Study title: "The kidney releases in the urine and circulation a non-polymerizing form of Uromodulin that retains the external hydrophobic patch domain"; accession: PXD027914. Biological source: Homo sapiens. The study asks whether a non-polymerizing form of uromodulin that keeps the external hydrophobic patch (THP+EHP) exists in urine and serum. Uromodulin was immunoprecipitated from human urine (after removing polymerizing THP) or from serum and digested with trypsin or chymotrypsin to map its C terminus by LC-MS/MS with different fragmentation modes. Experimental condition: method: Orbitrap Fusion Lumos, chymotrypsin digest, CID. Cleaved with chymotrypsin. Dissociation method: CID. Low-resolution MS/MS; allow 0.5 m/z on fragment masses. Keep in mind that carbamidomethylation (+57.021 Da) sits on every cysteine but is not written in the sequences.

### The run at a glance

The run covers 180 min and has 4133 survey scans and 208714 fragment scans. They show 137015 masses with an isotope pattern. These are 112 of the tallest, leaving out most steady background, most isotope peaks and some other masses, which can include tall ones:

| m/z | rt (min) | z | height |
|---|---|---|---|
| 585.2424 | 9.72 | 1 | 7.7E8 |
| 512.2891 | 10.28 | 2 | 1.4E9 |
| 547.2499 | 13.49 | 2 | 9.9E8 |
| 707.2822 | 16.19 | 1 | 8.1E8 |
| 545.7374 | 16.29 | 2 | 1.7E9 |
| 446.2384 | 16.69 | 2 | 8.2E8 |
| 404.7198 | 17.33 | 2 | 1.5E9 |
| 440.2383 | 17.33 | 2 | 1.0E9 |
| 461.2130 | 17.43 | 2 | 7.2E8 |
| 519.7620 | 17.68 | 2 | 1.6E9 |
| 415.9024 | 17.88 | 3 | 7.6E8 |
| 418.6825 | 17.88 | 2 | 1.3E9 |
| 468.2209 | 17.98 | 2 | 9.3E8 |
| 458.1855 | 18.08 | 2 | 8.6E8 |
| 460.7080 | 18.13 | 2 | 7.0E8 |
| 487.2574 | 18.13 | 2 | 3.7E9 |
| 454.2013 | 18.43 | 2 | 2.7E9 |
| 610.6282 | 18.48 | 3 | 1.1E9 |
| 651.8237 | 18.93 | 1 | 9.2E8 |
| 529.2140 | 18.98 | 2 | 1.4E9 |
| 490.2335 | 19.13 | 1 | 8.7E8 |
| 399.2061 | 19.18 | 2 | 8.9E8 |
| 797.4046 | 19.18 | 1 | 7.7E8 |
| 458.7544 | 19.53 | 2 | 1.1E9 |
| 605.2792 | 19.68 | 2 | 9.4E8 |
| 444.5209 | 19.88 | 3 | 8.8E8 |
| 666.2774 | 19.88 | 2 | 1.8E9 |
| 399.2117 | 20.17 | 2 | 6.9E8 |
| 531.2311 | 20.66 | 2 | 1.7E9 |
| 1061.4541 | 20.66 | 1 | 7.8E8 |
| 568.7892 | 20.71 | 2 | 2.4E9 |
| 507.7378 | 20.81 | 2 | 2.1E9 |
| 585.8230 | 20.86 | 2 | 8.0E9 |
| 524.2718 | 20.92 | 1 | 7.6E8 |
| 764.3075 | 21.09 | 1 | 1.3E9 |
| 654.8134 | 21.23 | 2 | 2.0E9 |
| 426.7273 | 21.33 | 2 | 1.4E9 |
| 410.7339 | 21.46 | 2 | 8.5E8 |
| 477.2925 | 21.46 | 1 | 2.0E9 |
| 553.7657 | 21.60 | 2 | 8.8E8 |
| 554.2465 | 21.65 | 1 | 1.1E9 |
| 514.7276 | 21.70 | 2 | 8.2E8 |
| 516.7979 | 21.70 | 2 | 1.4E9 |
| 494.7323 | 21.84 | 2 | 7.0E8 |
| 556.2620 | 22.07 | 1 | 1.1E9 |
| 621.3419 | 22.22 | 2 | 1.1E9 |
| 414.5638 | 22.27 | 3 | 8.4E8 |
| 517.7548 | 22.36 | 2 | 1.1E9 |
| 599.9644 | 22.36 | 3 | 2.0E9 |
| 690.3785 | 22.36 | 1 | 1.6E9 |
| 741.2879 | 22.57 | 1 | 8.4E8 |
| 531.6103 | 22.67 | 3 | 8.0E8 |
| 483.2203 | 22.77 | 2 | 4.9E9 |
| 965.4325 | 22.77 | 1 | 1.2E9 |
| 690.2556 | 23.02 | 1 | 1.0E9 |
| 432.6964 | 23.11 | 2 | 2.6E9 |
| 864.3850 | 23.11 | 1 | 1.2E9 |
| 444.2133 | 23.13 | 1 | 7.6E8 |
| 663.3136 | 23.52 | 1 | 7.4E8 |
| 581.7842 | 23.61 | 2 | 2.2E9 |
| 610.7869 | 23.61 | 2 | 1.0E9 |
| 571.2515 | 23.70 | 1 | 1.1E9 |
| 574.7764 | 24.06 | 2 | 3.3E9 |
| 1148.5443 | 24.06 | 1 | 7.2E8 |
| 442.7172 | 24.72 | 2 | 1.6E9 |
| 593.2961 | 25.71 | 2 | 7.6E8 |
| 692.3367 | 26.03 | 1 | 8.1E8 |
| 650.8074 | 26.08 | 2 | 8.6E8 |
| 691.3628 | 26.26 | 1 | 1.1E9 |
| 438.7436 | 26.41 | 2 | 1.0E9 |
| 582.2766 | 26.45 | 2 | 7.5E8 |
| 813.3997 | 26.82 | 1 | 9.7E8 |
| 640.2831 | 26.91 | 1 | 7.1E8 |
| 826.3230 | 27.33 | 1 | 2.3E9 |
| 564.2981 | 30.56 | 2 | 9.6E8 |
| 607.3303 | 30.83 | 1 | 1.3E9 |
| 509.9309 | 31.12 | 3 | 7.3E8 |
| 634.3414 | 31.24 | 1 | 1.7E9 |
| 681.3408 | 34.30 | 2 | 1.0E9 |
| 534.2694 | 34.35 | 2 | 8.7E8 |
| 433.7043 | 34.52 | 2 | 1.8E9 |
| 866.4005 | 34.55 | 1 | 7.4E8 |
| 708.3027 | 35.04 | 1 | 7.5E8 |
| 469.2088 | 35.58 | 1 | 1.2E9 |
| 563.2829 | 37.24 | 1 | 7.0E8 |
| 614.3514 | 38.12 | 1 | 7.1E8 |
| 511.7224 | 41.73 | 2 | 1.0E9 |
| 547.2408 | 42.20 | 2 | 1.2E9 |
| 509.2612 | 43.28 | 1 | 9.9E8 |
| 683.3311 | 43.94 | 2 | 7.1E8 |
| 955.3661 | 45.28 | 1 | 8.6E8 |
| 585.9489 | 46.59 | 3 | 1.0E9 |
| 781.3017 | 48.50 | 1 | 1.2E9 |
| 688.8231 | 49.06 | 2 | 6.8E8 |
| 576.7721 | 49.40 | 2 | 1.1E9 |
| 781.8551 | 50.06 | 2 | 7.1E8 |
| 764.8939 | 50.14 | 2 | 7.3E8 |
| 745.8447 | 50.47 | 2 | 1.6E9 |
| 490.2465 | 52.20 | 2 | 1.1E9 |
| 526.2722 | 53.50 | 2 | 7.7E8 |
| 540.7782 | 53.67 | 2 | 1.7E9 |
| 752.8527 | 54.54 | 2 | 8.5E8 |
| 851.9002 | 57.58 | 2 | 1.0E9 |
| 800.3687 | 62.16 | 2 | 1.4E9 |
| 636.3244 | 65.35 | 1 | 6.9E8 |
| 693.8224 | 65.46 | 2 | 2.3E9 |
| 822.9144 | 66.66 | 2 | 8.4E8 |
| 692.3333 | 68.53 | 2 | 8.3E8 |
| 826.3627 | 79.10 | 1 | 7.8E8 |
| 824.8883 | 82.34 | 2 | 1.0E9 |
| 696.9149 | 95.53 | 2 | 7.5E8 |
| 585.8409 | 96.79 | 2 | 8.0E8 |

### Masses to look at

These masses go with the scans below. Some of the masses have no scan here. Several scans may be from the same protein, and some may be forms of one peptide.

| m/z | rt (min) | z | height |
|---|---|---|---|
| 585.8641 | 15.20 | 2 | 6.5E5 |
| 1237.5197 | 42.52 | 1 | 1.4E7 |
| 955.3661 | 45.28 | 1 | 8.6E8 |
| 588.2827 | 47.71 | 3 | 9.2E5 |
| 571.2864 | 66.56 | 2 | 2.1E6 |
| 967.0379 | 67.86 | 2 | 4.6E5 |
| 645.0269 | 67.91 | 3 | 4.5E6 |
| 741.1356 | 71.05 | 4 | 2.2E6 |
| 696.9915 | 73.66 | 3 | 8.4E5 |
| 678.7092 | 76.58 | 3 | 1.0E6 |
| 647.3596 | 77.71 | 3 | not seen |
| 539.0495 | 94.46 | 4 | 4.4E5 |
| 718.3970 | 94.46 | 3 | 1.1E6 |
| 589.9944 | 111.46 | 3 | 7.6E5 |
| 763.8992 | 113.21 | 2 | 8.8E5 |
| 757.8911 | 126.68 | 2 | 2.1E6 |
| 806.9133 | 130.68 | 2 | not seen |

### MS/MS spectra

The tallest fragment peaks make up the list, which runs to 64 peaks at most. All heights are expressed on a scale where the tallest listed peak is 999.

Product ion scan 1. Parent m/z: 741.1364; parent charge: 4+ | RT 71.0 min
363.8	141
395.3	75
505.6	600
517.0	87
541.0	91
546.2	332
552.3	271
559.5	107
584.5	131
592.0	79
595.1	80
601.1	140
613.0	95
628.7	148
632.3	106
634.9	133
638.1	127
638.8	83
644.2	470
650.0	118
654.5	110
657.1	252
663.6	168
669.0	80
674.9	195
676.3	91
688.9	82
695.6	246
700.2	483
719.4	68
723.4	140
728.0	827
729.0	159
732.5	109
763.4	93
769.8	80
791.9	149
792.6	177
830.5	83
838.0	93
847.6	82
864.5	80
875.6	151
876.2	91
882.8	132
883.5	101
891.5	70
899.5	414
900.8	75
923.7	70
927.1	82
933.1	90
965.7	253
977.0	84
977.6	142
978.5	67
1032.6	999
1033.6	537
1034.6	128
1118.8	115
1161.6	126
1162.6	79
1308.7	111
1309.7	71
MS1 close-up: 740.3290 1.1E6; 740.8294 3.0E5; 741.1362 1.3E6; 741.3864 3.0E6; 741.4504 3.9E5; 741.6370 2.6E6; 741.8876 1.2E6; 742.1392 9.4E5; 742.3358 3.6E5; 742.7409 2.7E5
Assignments:
763.4  y7+
864.5  y8+
1032.6  y10+
517.0  y10++
1161.6  y11+
1308.7  y12+
977.0  y19++
1118.8  y22++
363.8  b7++
505.6  b10++
541.0  b11++
584.5  b12++
613.0  b13++
663.6  b14++
728.0  b15++
791.9  b16++
552.3  b17+++
900.8  b18++
965.7  b19++
644.2  b19+++
700.2  b21+++
838.0  b25+++
875.6  b26+++
899.5  b27+++
654.5  b14-H2O++
1033.6  y10+ M+1
1162.6  y11+ M+1
1309.7  y12+ M+1
Sequence: RGGARVEPADASGTEKAFEPATGRVIATF (very high, 99%)
Source protein: 4-trimethylaminobutyraldehyde dehydrogenase (ALDH9A1, P49189)

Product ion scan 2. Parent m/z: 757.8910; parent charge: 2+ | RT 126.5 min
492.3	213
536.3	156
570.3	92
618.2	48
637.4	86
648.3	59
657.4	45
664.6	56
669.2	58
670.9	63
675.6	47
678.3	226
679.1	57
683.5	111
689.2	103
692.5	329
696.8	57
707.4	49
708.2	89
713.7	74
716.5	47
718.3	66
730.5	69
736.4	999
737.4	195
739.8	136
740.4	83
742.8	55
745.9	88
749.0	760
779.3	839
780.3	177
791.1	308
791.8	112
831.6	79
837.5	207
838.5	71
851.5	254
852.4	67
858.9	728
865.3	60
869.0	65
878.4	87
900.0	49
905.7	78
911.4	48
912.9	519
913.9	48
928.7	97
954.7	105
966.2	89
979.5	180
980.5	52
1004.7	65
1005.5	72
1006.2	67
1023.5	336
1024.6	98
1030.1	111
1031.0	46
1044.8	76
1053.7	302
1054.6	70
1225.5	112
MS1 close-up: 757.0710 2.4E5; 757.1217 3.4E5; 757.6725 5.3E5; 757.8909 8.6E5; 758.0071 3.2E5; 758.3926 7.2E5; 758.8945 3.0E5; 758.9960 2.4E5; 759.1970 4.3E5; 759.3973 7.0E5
Assignments:
492.3  y5+
678.3  y6+
779.3  y7+
878.4  y8+
979.5  y9+
536.3  b5+
637.4  b6+
736.4  b7+
837.5  b8+
1023.5  b9+
1225.5  b11+
718.3  b7-H2O+
1005.5  b9-H2O+
749.0  precursor-H2O++
679.1  y6+ M+1
737.4  b7+ M+1
780.3  y7+ M+1
838.5  b8+ M+1
980.5  y9+ M+1
1024.6  b9+ M+1
Sequence: LPEPVTVTWN[+0.9840]SGTL (high, 90%)

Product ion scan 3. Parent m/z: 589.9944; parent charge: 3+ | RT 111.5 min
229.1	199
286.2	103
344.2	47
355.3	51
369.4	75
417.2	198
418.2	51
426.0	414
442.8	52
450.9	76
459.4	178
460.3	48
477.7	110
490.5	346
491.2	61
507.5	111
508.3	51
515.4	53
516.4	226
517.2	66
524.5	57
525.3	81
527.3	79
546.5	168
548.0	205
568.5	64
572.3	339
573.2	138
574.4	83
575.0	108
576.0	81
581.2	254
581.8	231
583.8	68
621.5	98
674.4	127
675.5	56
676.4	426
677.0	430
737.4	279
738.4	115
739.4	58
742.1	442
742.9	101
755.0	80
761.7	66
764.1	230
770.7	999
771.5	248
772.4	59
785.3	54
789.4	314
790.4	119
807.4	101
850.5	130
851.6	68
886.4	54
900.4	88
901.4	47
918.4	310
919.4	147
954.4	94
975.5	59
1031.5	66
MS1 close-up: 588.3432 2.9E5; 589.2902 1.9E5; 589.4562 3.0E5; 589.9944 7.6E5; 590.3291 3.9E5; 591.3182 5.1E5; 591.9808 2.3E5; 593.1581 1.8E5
Assignments:
229.1  y2+
286.2  y3+
417.2  y4+
674.4  y6+
789.4  y7+
918.4  y8+
1031.5  y9+
516.4  y9++
621.5  y11++
764.1  y14++
355.3  b3+
527.3  b5+
737.4  b7+
369.4  b7++
850.5  b8+
426.0  b8++
490.5  b9++
548.0  b10++
676.4  b12++
742.1  b13++
770.7  b14++
507.5  y9-H2O++
755.0  y14-H2O++
546.5  b15+++ or y15-H2O+++
418.2  y4+ M+1
675.5  y6+ M+1
738.4  b7+ M+1
790.4  y7+ M+1
851.6  b8+ M+1
919.4  y8+ M+1
Sequence: IKIGDPLLEDTRMGPL (very high, 99%)
Source protein: 4-trimethylaminobutyraldehyde dehydrogenase (ALDH9A1, P49189)

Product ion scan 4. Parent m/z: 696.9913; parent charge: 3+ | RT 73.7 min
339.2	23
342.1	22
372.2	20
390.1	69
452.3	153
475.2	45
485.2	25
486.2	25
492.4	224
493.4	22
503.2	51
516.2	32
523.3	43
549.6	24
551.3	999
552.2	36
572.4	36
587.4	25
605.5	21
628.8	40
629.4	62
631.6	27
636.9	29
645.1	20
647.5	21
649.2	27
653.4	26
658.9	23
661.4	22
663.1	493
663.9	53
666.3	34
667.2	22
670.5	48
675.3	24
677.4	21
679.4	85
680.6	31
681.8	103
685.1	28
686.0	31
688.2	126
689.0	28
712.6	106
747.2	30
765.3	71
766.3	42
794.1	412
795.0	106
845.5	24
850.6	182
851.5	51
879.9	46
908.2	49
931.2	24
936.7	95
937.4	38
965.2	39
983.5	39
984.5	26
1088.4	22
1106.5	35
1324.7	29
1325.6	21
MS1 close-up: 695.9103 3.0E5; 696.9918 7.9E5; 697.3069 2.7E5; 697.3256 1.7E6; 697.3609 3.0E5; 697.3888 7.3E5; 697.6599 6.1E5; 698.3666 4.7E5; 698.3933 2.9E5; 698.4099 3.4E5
Assignments:
983.5  y8+
492.4  y8++
1324.7  y11+
663.1  y11++
712.6  y12++
794.1  y13++
850.6  y14++
908.2  y15++
936.7  y16++
965.2  y17++
390.1  b4+
503.2  b5+
765.3  b7+
1106.5  b10+
372.2  b4-H2O+
485.2  b5-H2O+
766.3  b7+ M+1
984.5  y8+ M+1
1325.6  y11+ M+1
Sequence: CGGDIYVPEDPKLKDGYY (very high, 99%)
Source protein: 4-trimethylaminobutyraldehyde dehydrogenase (ALDH9A1, P49189)

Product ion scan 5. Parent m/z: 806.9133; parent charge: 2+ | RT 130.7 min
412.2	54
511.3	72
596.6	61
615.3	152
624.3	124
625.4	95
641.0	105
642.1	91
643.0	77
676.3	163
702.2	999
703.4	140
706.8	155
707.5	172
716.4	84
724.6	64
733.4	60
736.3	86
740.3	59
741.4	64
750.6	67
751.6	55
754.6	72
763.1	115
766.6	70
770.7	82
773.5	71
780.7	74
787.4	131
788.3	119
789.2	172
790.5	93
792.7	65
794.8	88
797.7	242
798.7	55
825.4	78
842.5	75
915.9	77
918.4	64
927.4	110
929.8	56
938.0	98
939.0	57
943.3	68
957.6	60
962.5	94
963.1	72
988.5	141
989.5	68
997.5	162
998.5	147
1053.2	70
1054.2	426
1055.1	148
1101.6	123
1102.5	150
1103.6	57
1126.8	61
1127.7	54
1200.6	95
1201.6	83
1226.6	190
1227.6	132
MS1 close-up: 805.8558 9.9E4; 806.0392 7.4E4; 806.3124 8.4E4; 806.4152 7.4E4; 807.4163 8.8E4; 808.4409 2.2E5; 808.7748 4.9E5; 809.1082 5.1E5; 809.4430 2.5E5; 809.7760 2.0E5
Assignments:
412.2  y3+
511.3  y4+
624.3  y5+
787.4  y6+
997.5  y8+
615.3  b6+
825.4  b8+
988.5  b9+
1101.6  b10+
1200.6  b11+
989.5  b9+ M+1
1201.6  b11+ M+1
Sequence: AVVSEEPIYIVTEY via the M+1 peak (high, 90%)
Source protein: Proto-oncogene tyrosine-protein kinase Src (SRC, P12931) (or a close relative)

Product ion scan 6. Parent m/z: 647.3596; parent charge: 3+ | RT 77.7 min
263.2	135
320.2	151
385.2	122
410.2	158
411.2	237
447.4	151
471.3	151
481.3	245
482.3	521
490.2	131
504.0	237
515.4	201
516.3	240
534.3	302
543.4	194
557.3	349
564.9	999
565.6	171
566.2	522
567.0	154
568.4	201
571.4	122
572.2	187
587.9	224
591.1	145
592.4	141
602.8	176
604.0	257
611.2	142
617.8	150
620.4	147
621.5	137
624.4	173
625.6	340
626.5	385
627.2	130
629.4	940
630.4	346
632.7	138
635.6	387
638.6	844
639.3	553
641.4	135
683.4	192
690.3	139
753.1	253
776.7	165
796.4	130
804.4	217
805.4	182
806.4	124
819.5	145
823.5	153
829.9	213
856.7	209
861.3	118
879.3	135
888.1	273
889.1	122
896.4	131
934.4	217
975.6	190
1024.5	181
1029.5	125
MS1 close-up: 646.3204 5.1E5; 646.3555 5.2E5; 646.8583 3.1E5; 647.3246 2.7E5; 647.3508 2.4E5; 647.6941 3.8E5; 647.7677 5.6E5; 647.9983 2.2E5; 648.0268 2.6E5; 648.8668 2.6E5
Assignments:
690.3  y6+
934.4  y8+
629.4  y11++
683.4  b6+
447.4  b8++
504.0  b9++
625.6  b11++
856.7  b15++
568.4  b5+ or b10++
Sequence: RIKIGDPLLEDTRM[+15.9949]GPL (high, 90%)
Source protein: 4-trimethylaminobutyraldehyde dehydrogenase (ALDH9A1, P49189)

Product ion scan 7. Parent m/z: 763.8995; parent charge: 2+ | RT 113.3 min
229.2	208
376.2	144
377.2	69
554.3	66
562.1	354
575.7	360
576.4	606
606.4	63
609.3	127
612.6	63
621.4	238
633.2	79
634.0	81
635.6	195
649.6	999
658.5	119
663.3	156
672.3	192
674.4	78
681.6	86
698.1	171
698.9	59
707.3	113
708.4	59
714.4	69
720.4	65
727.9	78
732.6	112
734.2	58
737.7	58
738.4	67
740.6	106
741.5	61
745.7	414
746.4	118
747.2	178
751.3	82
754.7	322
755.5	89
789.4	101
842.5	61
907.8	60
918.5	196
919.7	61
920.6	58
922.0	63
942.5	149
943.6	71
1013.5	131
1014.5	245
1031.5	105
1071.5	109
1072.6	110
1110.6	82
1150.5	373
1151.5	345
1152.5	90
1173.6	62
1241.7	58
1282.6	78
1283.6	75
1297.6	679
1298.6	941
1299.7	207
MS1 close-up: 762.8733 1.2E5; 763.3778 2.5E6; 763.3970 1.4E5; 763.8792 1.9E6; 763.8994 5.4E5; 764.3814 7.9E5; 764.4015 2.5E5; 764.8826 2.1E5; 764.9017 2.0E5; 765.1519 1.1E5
Compared with scan 3, this peptide measures about 241.18 Da lighter. The peaks in common include that scan's y2+, y6+, y7+, y8+ and y9+. Shifted by that mass: that scan's b8+ to 609.3 (b6+ here).
Assignments:
229.2  y2+
674.4  y6+
789.4  y7+
918.5  y8+
1031.5  y9+
707.3  y13++
609.3  b6+
738.4  b7+
1110.6  b10+
1298.6  b12+
1013.5  y9-H2O+
1014.5  y9-NH3+
720.4  b7-H2O+
621.4  y11++ or b11++
754.7  precursor-H2O++
919.7  y8+ M+1
1299.7  b12+ M+1
Sequence: IGDPLLEDTRMGPL (very high, 99%)
Source protein: 4-trimethylaminobutyraldehyde dehydrogenase (ALDH9A1, P49189)

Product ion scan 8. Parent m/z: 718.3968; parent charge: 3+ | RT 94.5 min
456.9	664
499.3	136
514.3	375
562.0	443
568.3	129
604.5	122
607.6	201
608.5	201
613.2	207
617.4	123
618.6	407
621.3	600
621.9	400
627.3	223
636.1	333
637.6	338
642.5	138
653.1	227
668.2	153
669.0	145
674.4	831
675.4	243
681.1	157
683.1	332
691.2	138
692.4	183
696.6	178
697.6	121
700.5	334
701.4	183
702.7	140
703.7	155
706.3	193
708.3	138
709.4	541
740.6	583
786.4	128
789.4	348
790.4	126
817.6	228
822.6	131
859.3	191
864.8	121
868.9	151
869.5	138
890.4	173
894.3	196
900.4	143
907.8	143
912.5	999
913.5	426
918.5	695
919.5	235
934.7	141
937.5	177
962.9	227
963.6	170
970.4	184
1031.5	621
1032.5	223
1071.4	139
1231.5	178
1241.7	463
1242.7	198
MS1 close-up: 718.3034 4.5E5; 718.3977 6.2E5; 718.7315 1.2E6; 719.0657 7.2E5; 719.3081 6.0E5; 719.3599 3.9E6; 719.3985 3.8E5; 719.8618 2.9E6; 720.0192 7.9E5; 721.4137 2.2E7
Relative to scan 3, the neutral mass is about 385.21 Da heavier. Shared peaks include that scan's y6+, y7+, y8+, y9+ and y11++. Moved by the same mass, divided by the ion's charge: scan 3's b5+ to 912.5 (b8+ here), b7++ to 562.0 (b10++ here), b8++ to 618.6 (b11++ here), b9++ to 683.1 (b12++ here), b10++ to 740.6 (b13++ here).
Assignments:
674.4  y6+
789.4  y7+
918.5  y8+
1031.5  y9+
1241.7  y11+
621.3  y11++
499.3  b4+
627.3  b5+
912.5  b8+
456.9  b8++
562.0  b10++
618.6  b11++
683.1  b12++
740.6  b13++
934.7  b16++
962.9  b17++ or y17++
675.4  y6+ M+1
790.4  y7+ M+1
913.5  b8+ M+1
919.5  y8+ M+1
1032.5  y9+ M+1
1242.7  y11+ M+1
Sequence: TQRIKIGDPLLEDTRMGPL (very high, 99%)
Source protein: 4-trimethylaminobutyraldehyde dehydrogenase (ALDH9A1, P49189)

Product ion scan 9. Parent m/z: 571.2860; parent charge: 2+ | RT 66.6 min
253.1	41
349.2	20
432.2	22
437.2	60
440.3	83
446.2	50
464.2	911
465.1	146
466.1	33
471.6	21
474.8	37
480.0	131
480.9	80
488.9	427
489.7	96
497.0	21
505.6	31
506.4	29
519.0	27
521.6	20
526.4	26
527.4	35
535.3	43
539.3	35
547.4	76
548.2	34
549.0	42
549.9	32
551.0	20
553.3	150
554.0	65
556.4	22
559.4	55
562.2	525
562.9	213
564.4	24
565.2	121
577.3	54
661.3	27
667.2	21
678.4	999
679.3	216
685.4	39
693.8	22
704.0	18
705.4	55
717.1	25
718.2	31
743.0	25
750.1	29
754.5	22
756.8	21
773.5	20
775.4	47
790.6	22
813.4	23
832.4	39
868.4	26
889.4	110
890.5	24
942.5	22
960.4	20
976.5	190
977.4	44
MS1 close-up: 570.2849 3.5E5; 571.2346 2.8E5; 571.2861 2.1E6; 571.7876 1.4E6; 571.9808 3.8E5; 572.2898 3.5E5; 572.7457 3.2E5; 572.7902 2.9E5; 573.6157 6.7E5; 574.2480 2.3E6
Assignments:
253.1  y2+
464.2  y5+
577.3  y6+
705.4  y7+
437.2  b4+
565.2  b5+
678.4  b6+
775.4  b7+
832.4  b8+
889.4  b9+
976.5  b10+
488.9  b10++
349.2  y4-H2O+
446.2  y5-H2O+
559.4  y6-H2O+
661.3  b6-NH3+
562.2  precursor-H2O++
465.1  y5+ M+1
679.3  b6+ M+1
890.5  b9+ M+1
977.4  b10+ M+1
Sequence: GEHIQLPGGSF (very high, 99%)
Source protein: 4-trimethylaminobutyraldehyde dehydrogenase (ALDH9A1, P49189)

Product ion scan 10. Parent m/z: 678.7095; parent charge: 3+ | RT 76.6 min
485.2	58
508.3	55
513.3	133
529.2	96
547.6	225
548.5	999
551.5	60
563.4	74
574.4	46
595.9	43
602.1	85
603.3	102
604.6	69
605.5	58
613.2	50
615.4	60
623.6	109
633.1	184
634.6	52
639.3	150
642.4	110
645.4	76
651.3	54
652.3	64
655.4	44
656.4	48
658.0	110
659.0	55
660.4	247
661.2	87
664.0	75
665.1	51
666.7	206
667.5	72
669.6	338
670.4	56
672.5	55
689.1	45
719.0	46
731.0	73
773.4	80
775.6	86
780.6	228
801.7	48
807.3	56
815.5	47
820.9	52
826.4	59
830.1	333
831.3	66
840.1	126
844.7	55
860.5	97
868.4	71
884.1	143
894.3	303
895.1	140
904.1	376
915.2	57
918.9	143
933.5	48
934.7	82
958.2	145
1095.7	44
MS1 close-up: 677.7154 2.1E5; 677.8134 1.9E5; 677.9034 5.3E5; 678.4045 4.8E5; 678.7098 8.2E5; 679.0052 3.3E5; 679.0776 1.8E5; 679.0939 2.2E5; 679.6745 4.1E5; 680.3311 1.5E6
Assignments:
574.4  y5+
933.5  y8+
719.0  y12++
775.6  y13++
840.1  y14++
904.1  y15++
603.3  y15+++
485.2  b4+
826.4  b7+
551.5  b9++
602.1  b10++
666.7  b11++
731.0  b12++
780.6  b13++
830.1  b14++
894.3  b15++
958.2  b16++
639.3  b16+++
Sequence: VQKEILDKFTEEVVKQT (very high, 99%)
Source protein: 4-trimethylaminobutyraldehyde dehydrogenase (ALDH9A1, P49189)

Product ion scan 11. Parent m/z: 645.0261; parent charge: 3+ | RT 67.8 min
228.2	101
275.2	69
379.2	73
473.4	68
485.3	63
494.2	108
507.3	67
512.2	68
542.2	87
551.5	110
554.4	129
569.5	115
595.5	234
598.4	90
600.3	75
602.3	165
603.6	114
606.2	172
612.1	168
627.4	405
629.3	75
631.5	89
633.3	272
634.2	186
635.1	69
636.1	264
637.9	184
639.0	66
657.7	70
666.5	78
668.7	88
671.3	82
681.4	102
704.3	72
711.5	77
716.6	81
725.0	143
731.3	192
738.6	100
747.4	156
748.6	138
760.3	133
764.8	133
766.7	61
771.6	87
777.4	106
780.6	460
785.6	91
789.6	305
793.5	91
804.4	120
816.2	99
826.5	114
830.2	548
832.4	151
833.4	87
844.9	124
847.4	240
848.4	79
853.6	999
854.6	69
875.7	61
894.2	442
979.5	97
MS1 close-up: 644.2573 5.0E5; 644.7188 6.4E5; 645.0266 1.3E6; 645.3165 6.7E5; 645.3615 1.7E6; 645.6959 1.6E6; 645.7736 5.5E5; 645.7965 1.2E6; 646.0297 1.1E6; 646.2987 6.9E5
Compared with scan 10, this peptide measures about 101.05 Da lighter. The peaks in common include that scan's b4+, b7+, b9++, b11++, b13++, b14++ and b15++. Moved by the same mass, divided by the ion's charge: scan 10's y5+ to 473.4 (y4+ here), y8+ to 832.4 (y7+ here), y12++ to 668.7 (y11++ here), y13++ to 725.0 (y12++ here), y14++ to 789.6 (y13++ here).
Assignments:
275.2  y2+
473.4  y4+
602.3  y5+
731.3  y6+
832.4  y7+
979.5  y8+
554.4  y9++
668.7  y11++
725.0  y12++
789.6  y13++
853.6  y14++
569.5  y14+++
228.2  b2+
485.3  b4+
598.4  b5+
711.5  b6+
826.5  b7+
551.5  b9++
666.5  b11++
780.6  b13++
830.2  b14++
894.2  b15++
771.6  b13-H2O++
612.1  y10++ or y15+++
833.4  y7+ M+1
Sequence: VQKEILDKFTEEVVKQ (very high, 99%)
Source protein: 4-trimethylaminobutyraldehyde dehydrogenase (ALDH9A1, P49189)

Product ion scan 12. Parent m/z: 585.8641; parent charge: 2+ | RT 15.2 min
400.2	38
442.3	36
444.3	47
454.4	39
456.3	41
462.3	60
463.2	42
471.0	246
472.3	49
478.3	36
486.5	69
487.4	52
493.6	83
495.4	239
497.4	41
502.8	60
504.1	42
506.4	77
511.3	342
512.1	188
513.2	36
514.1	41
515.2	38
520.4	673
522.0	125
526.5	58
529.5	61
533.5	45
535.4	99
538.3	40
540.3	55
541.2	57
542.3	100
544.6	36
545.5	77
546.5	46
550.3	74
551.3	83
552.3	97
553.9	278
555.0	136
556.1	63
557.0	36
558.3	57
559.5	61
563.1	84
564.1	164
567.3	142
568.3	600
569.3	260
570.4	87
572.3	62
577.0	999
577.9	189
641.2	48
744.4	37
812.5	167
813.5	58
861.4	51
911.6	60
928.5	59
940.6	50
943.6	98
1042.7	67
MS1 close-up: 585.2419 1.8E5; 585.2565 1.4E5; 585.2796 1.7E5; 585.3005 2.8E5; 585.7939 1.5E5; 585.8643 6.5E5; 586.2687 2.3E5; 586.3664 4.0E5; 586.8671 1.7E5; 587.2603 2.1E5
Assignments:
744.4  y7+
943.6  y9+
1042.7  y10+
522.0  y10++
812.5  b8+
940.6  b9+
471.0  b9++
520.4  b10++
538.3  b5-H2O+
577.0  precursor-H2O++
813.5  b8+ M+1
Sequence: KVAKEQGAKVL (very high, 99%)
Source protein: 4-trimethylaminobutyraldehyde dehydrogenase (ALDH9A1, P49189)

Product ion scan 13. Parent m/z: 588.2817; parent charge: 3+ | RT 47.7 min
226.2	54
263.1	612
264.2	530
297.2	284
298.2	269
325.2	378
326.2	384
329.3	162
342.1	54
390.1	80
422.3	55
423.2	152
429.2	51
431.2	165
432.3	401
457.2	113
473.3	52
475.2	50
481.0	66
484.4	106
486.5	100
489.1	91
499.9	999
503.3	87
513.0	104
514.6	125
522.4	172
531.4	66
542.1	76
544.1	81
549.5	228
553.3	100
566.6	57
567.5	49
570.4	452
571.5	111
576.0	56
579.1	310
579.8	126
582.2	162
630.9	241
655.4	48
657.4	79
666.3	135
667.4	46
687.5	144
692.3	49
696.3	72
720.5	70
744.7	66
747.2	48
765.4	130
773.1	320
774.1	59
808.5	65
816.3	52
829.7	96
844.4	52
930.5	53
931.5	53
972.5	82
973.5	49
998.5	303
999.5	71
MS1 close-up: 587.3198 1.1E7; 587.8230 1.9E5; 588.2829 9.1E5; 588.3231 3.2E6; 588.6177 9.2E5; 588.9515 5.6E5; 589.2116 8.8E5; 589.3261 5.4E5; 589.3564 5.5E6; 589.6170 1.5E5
Relative to scan 4, the neutral mass is about 326.13 Da lighter. Recurring here: scan 4's b4+, b5+ and b7+. Shifted by that mass, divided by the ion's charge: scan 4's y8+ to 657.4 (y6+ here), y8++ to 329.3 (y6++ here), y11+ to 998.5 (y9+ here), y11++ to 499.9 (y9++ here), y12++ to 549.5 (y10++ here).
Assignments:
432.3  y4+
657.4  y6+
329.3  y6++
998.5  y9+
499.9  y9++
549.5  y10++
630.9  y11++
687.5  y12++
773.1  y14++
390.1  b4+
503.3  b5+
765.4  b7+
747.2  b7-H2O+
666.3  b6+ or b12++
999.5  y9+ M+1
Sequence: CGGDIYVPEDPKLKDG (very high, 99%)
Source protein: 4-trimethylaminobutyraldehyde dehydrogenase (ALDH9A1, P49189)

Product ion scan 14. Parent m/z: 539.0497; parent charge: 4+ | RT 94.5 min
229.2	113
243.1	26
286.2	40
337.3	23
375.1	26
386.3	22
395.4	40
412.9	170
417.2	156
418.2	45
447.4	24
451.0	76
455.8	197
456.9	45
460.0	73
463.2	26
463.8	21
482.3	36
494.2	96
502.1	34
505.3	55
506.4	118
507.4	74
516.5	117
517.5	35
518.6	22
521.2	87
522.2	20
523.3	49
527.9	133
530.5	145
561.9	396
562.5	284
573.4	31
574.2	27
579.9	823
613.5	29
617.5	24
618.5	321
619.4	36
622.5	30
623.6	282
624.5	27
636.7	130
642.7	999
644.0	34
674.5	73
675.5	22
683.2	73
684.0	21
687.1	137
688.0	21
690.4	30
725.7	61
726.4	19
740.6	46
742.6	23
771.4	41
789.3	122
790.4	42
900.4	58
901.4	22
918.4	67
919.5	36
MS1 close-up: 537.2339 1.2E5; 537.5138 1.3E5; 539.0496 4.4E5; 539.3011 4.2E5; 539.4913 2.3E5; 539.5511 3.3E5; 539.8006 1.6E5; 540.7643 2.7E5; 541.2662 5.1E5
Same neutral mass as scan 8, in a different charge state and at about the same time. The peaks in common include scan 8's b10++, b11++, y7+ and y8+.
Assignments:
229.2  y2+
286.2  y3+
417.2  y4+
573.4  y5+
789.3  y7+
918.4  y8+
516.5  y9++
386.3  b3+
505.3  b9++
561.9  b10++
618.5  b11++
412.9  b11+++
455.8  b12+++
494.2  b13+++
527.9  b14+++
579.9  b15+++
623.6  b16+++
771.4  y7-H2O+
482.3  b4-NH3+
418.2  y4+ M+1
790.4  y7+ M+1
919.5  y8+ M+1
Sequence: TQRIKIGDPLLEDTRMGPL (very high, 99%)
Source protein: 4-trimethylaminobutyraldehyde dehydrogenase (ALDH9A1, P49189)

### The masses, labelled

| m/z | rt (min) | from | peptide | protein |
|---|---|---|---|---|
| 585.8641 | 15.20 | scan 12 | KVAKEQGAKVL | ALDH9A1 |
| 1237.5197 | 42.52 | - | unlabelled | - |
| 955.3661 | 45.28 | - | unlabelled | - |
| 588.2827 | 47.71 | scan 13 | CGGDIYVPEDPKLKDG | ALDH9A1 |
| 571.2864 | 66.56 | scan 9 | GEHIQLPGGSF | ALDH9A1 |
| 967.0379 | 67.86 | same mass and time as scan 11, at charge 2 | VQKEILDKFTEEVVKQ | ALDH9A1 |
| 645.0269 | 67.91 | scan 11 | VQKEILDKFTEEVVKQ | ALDH9A1 |
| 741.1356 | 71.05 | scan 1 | RGGARVEPADASGTEKAFEPATGRVIATF | ALDH9A1 |
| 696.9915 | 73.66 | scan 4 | CGGDIYVPEDPKLKDGYY | ALDH9A1 |
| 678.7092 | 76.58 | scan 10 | VQKEILDKFTEEVVKQT | ALDH9A1 |
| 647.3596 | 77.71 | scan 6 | RIKIGDPLLEDTRM[+15.9949]GPL | ALDH9A1 |
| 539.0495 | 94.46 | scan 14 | TQRIKIGDPLLEDTRMGPL | ALDH9A1 |
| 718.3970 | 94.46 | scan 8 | TQRIKIGDPLLEDTRMGPL | ALDH9A1 |
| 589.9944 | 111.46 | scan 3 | IKIGDPLLEDTRMGPL | ALDH9A1 |
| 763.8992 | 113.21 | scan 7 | IGDPLLEDTRMGPL | ALDH9A1 |
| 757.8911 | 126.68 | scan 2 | LPEPVTVTWN[+0.9840]SGTL | - |
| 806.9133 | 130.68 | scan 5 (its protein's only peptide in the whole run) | AVVSEEPIYIVTEY via the M+1 peak | SRC (or a close relative) (rests on one peptide) |

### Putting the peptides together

- Scans 1, 3, 4, 6, 7, 8, 9, 10, 11, 12, 13 and 14: 11 peptides of 4-trimethylaminobutyraldehyde dehydrogenase (ALDH9A1, P49189). These scans cover residues 15-43, 129-139, 296-330 and 344-372 of its 494 residues.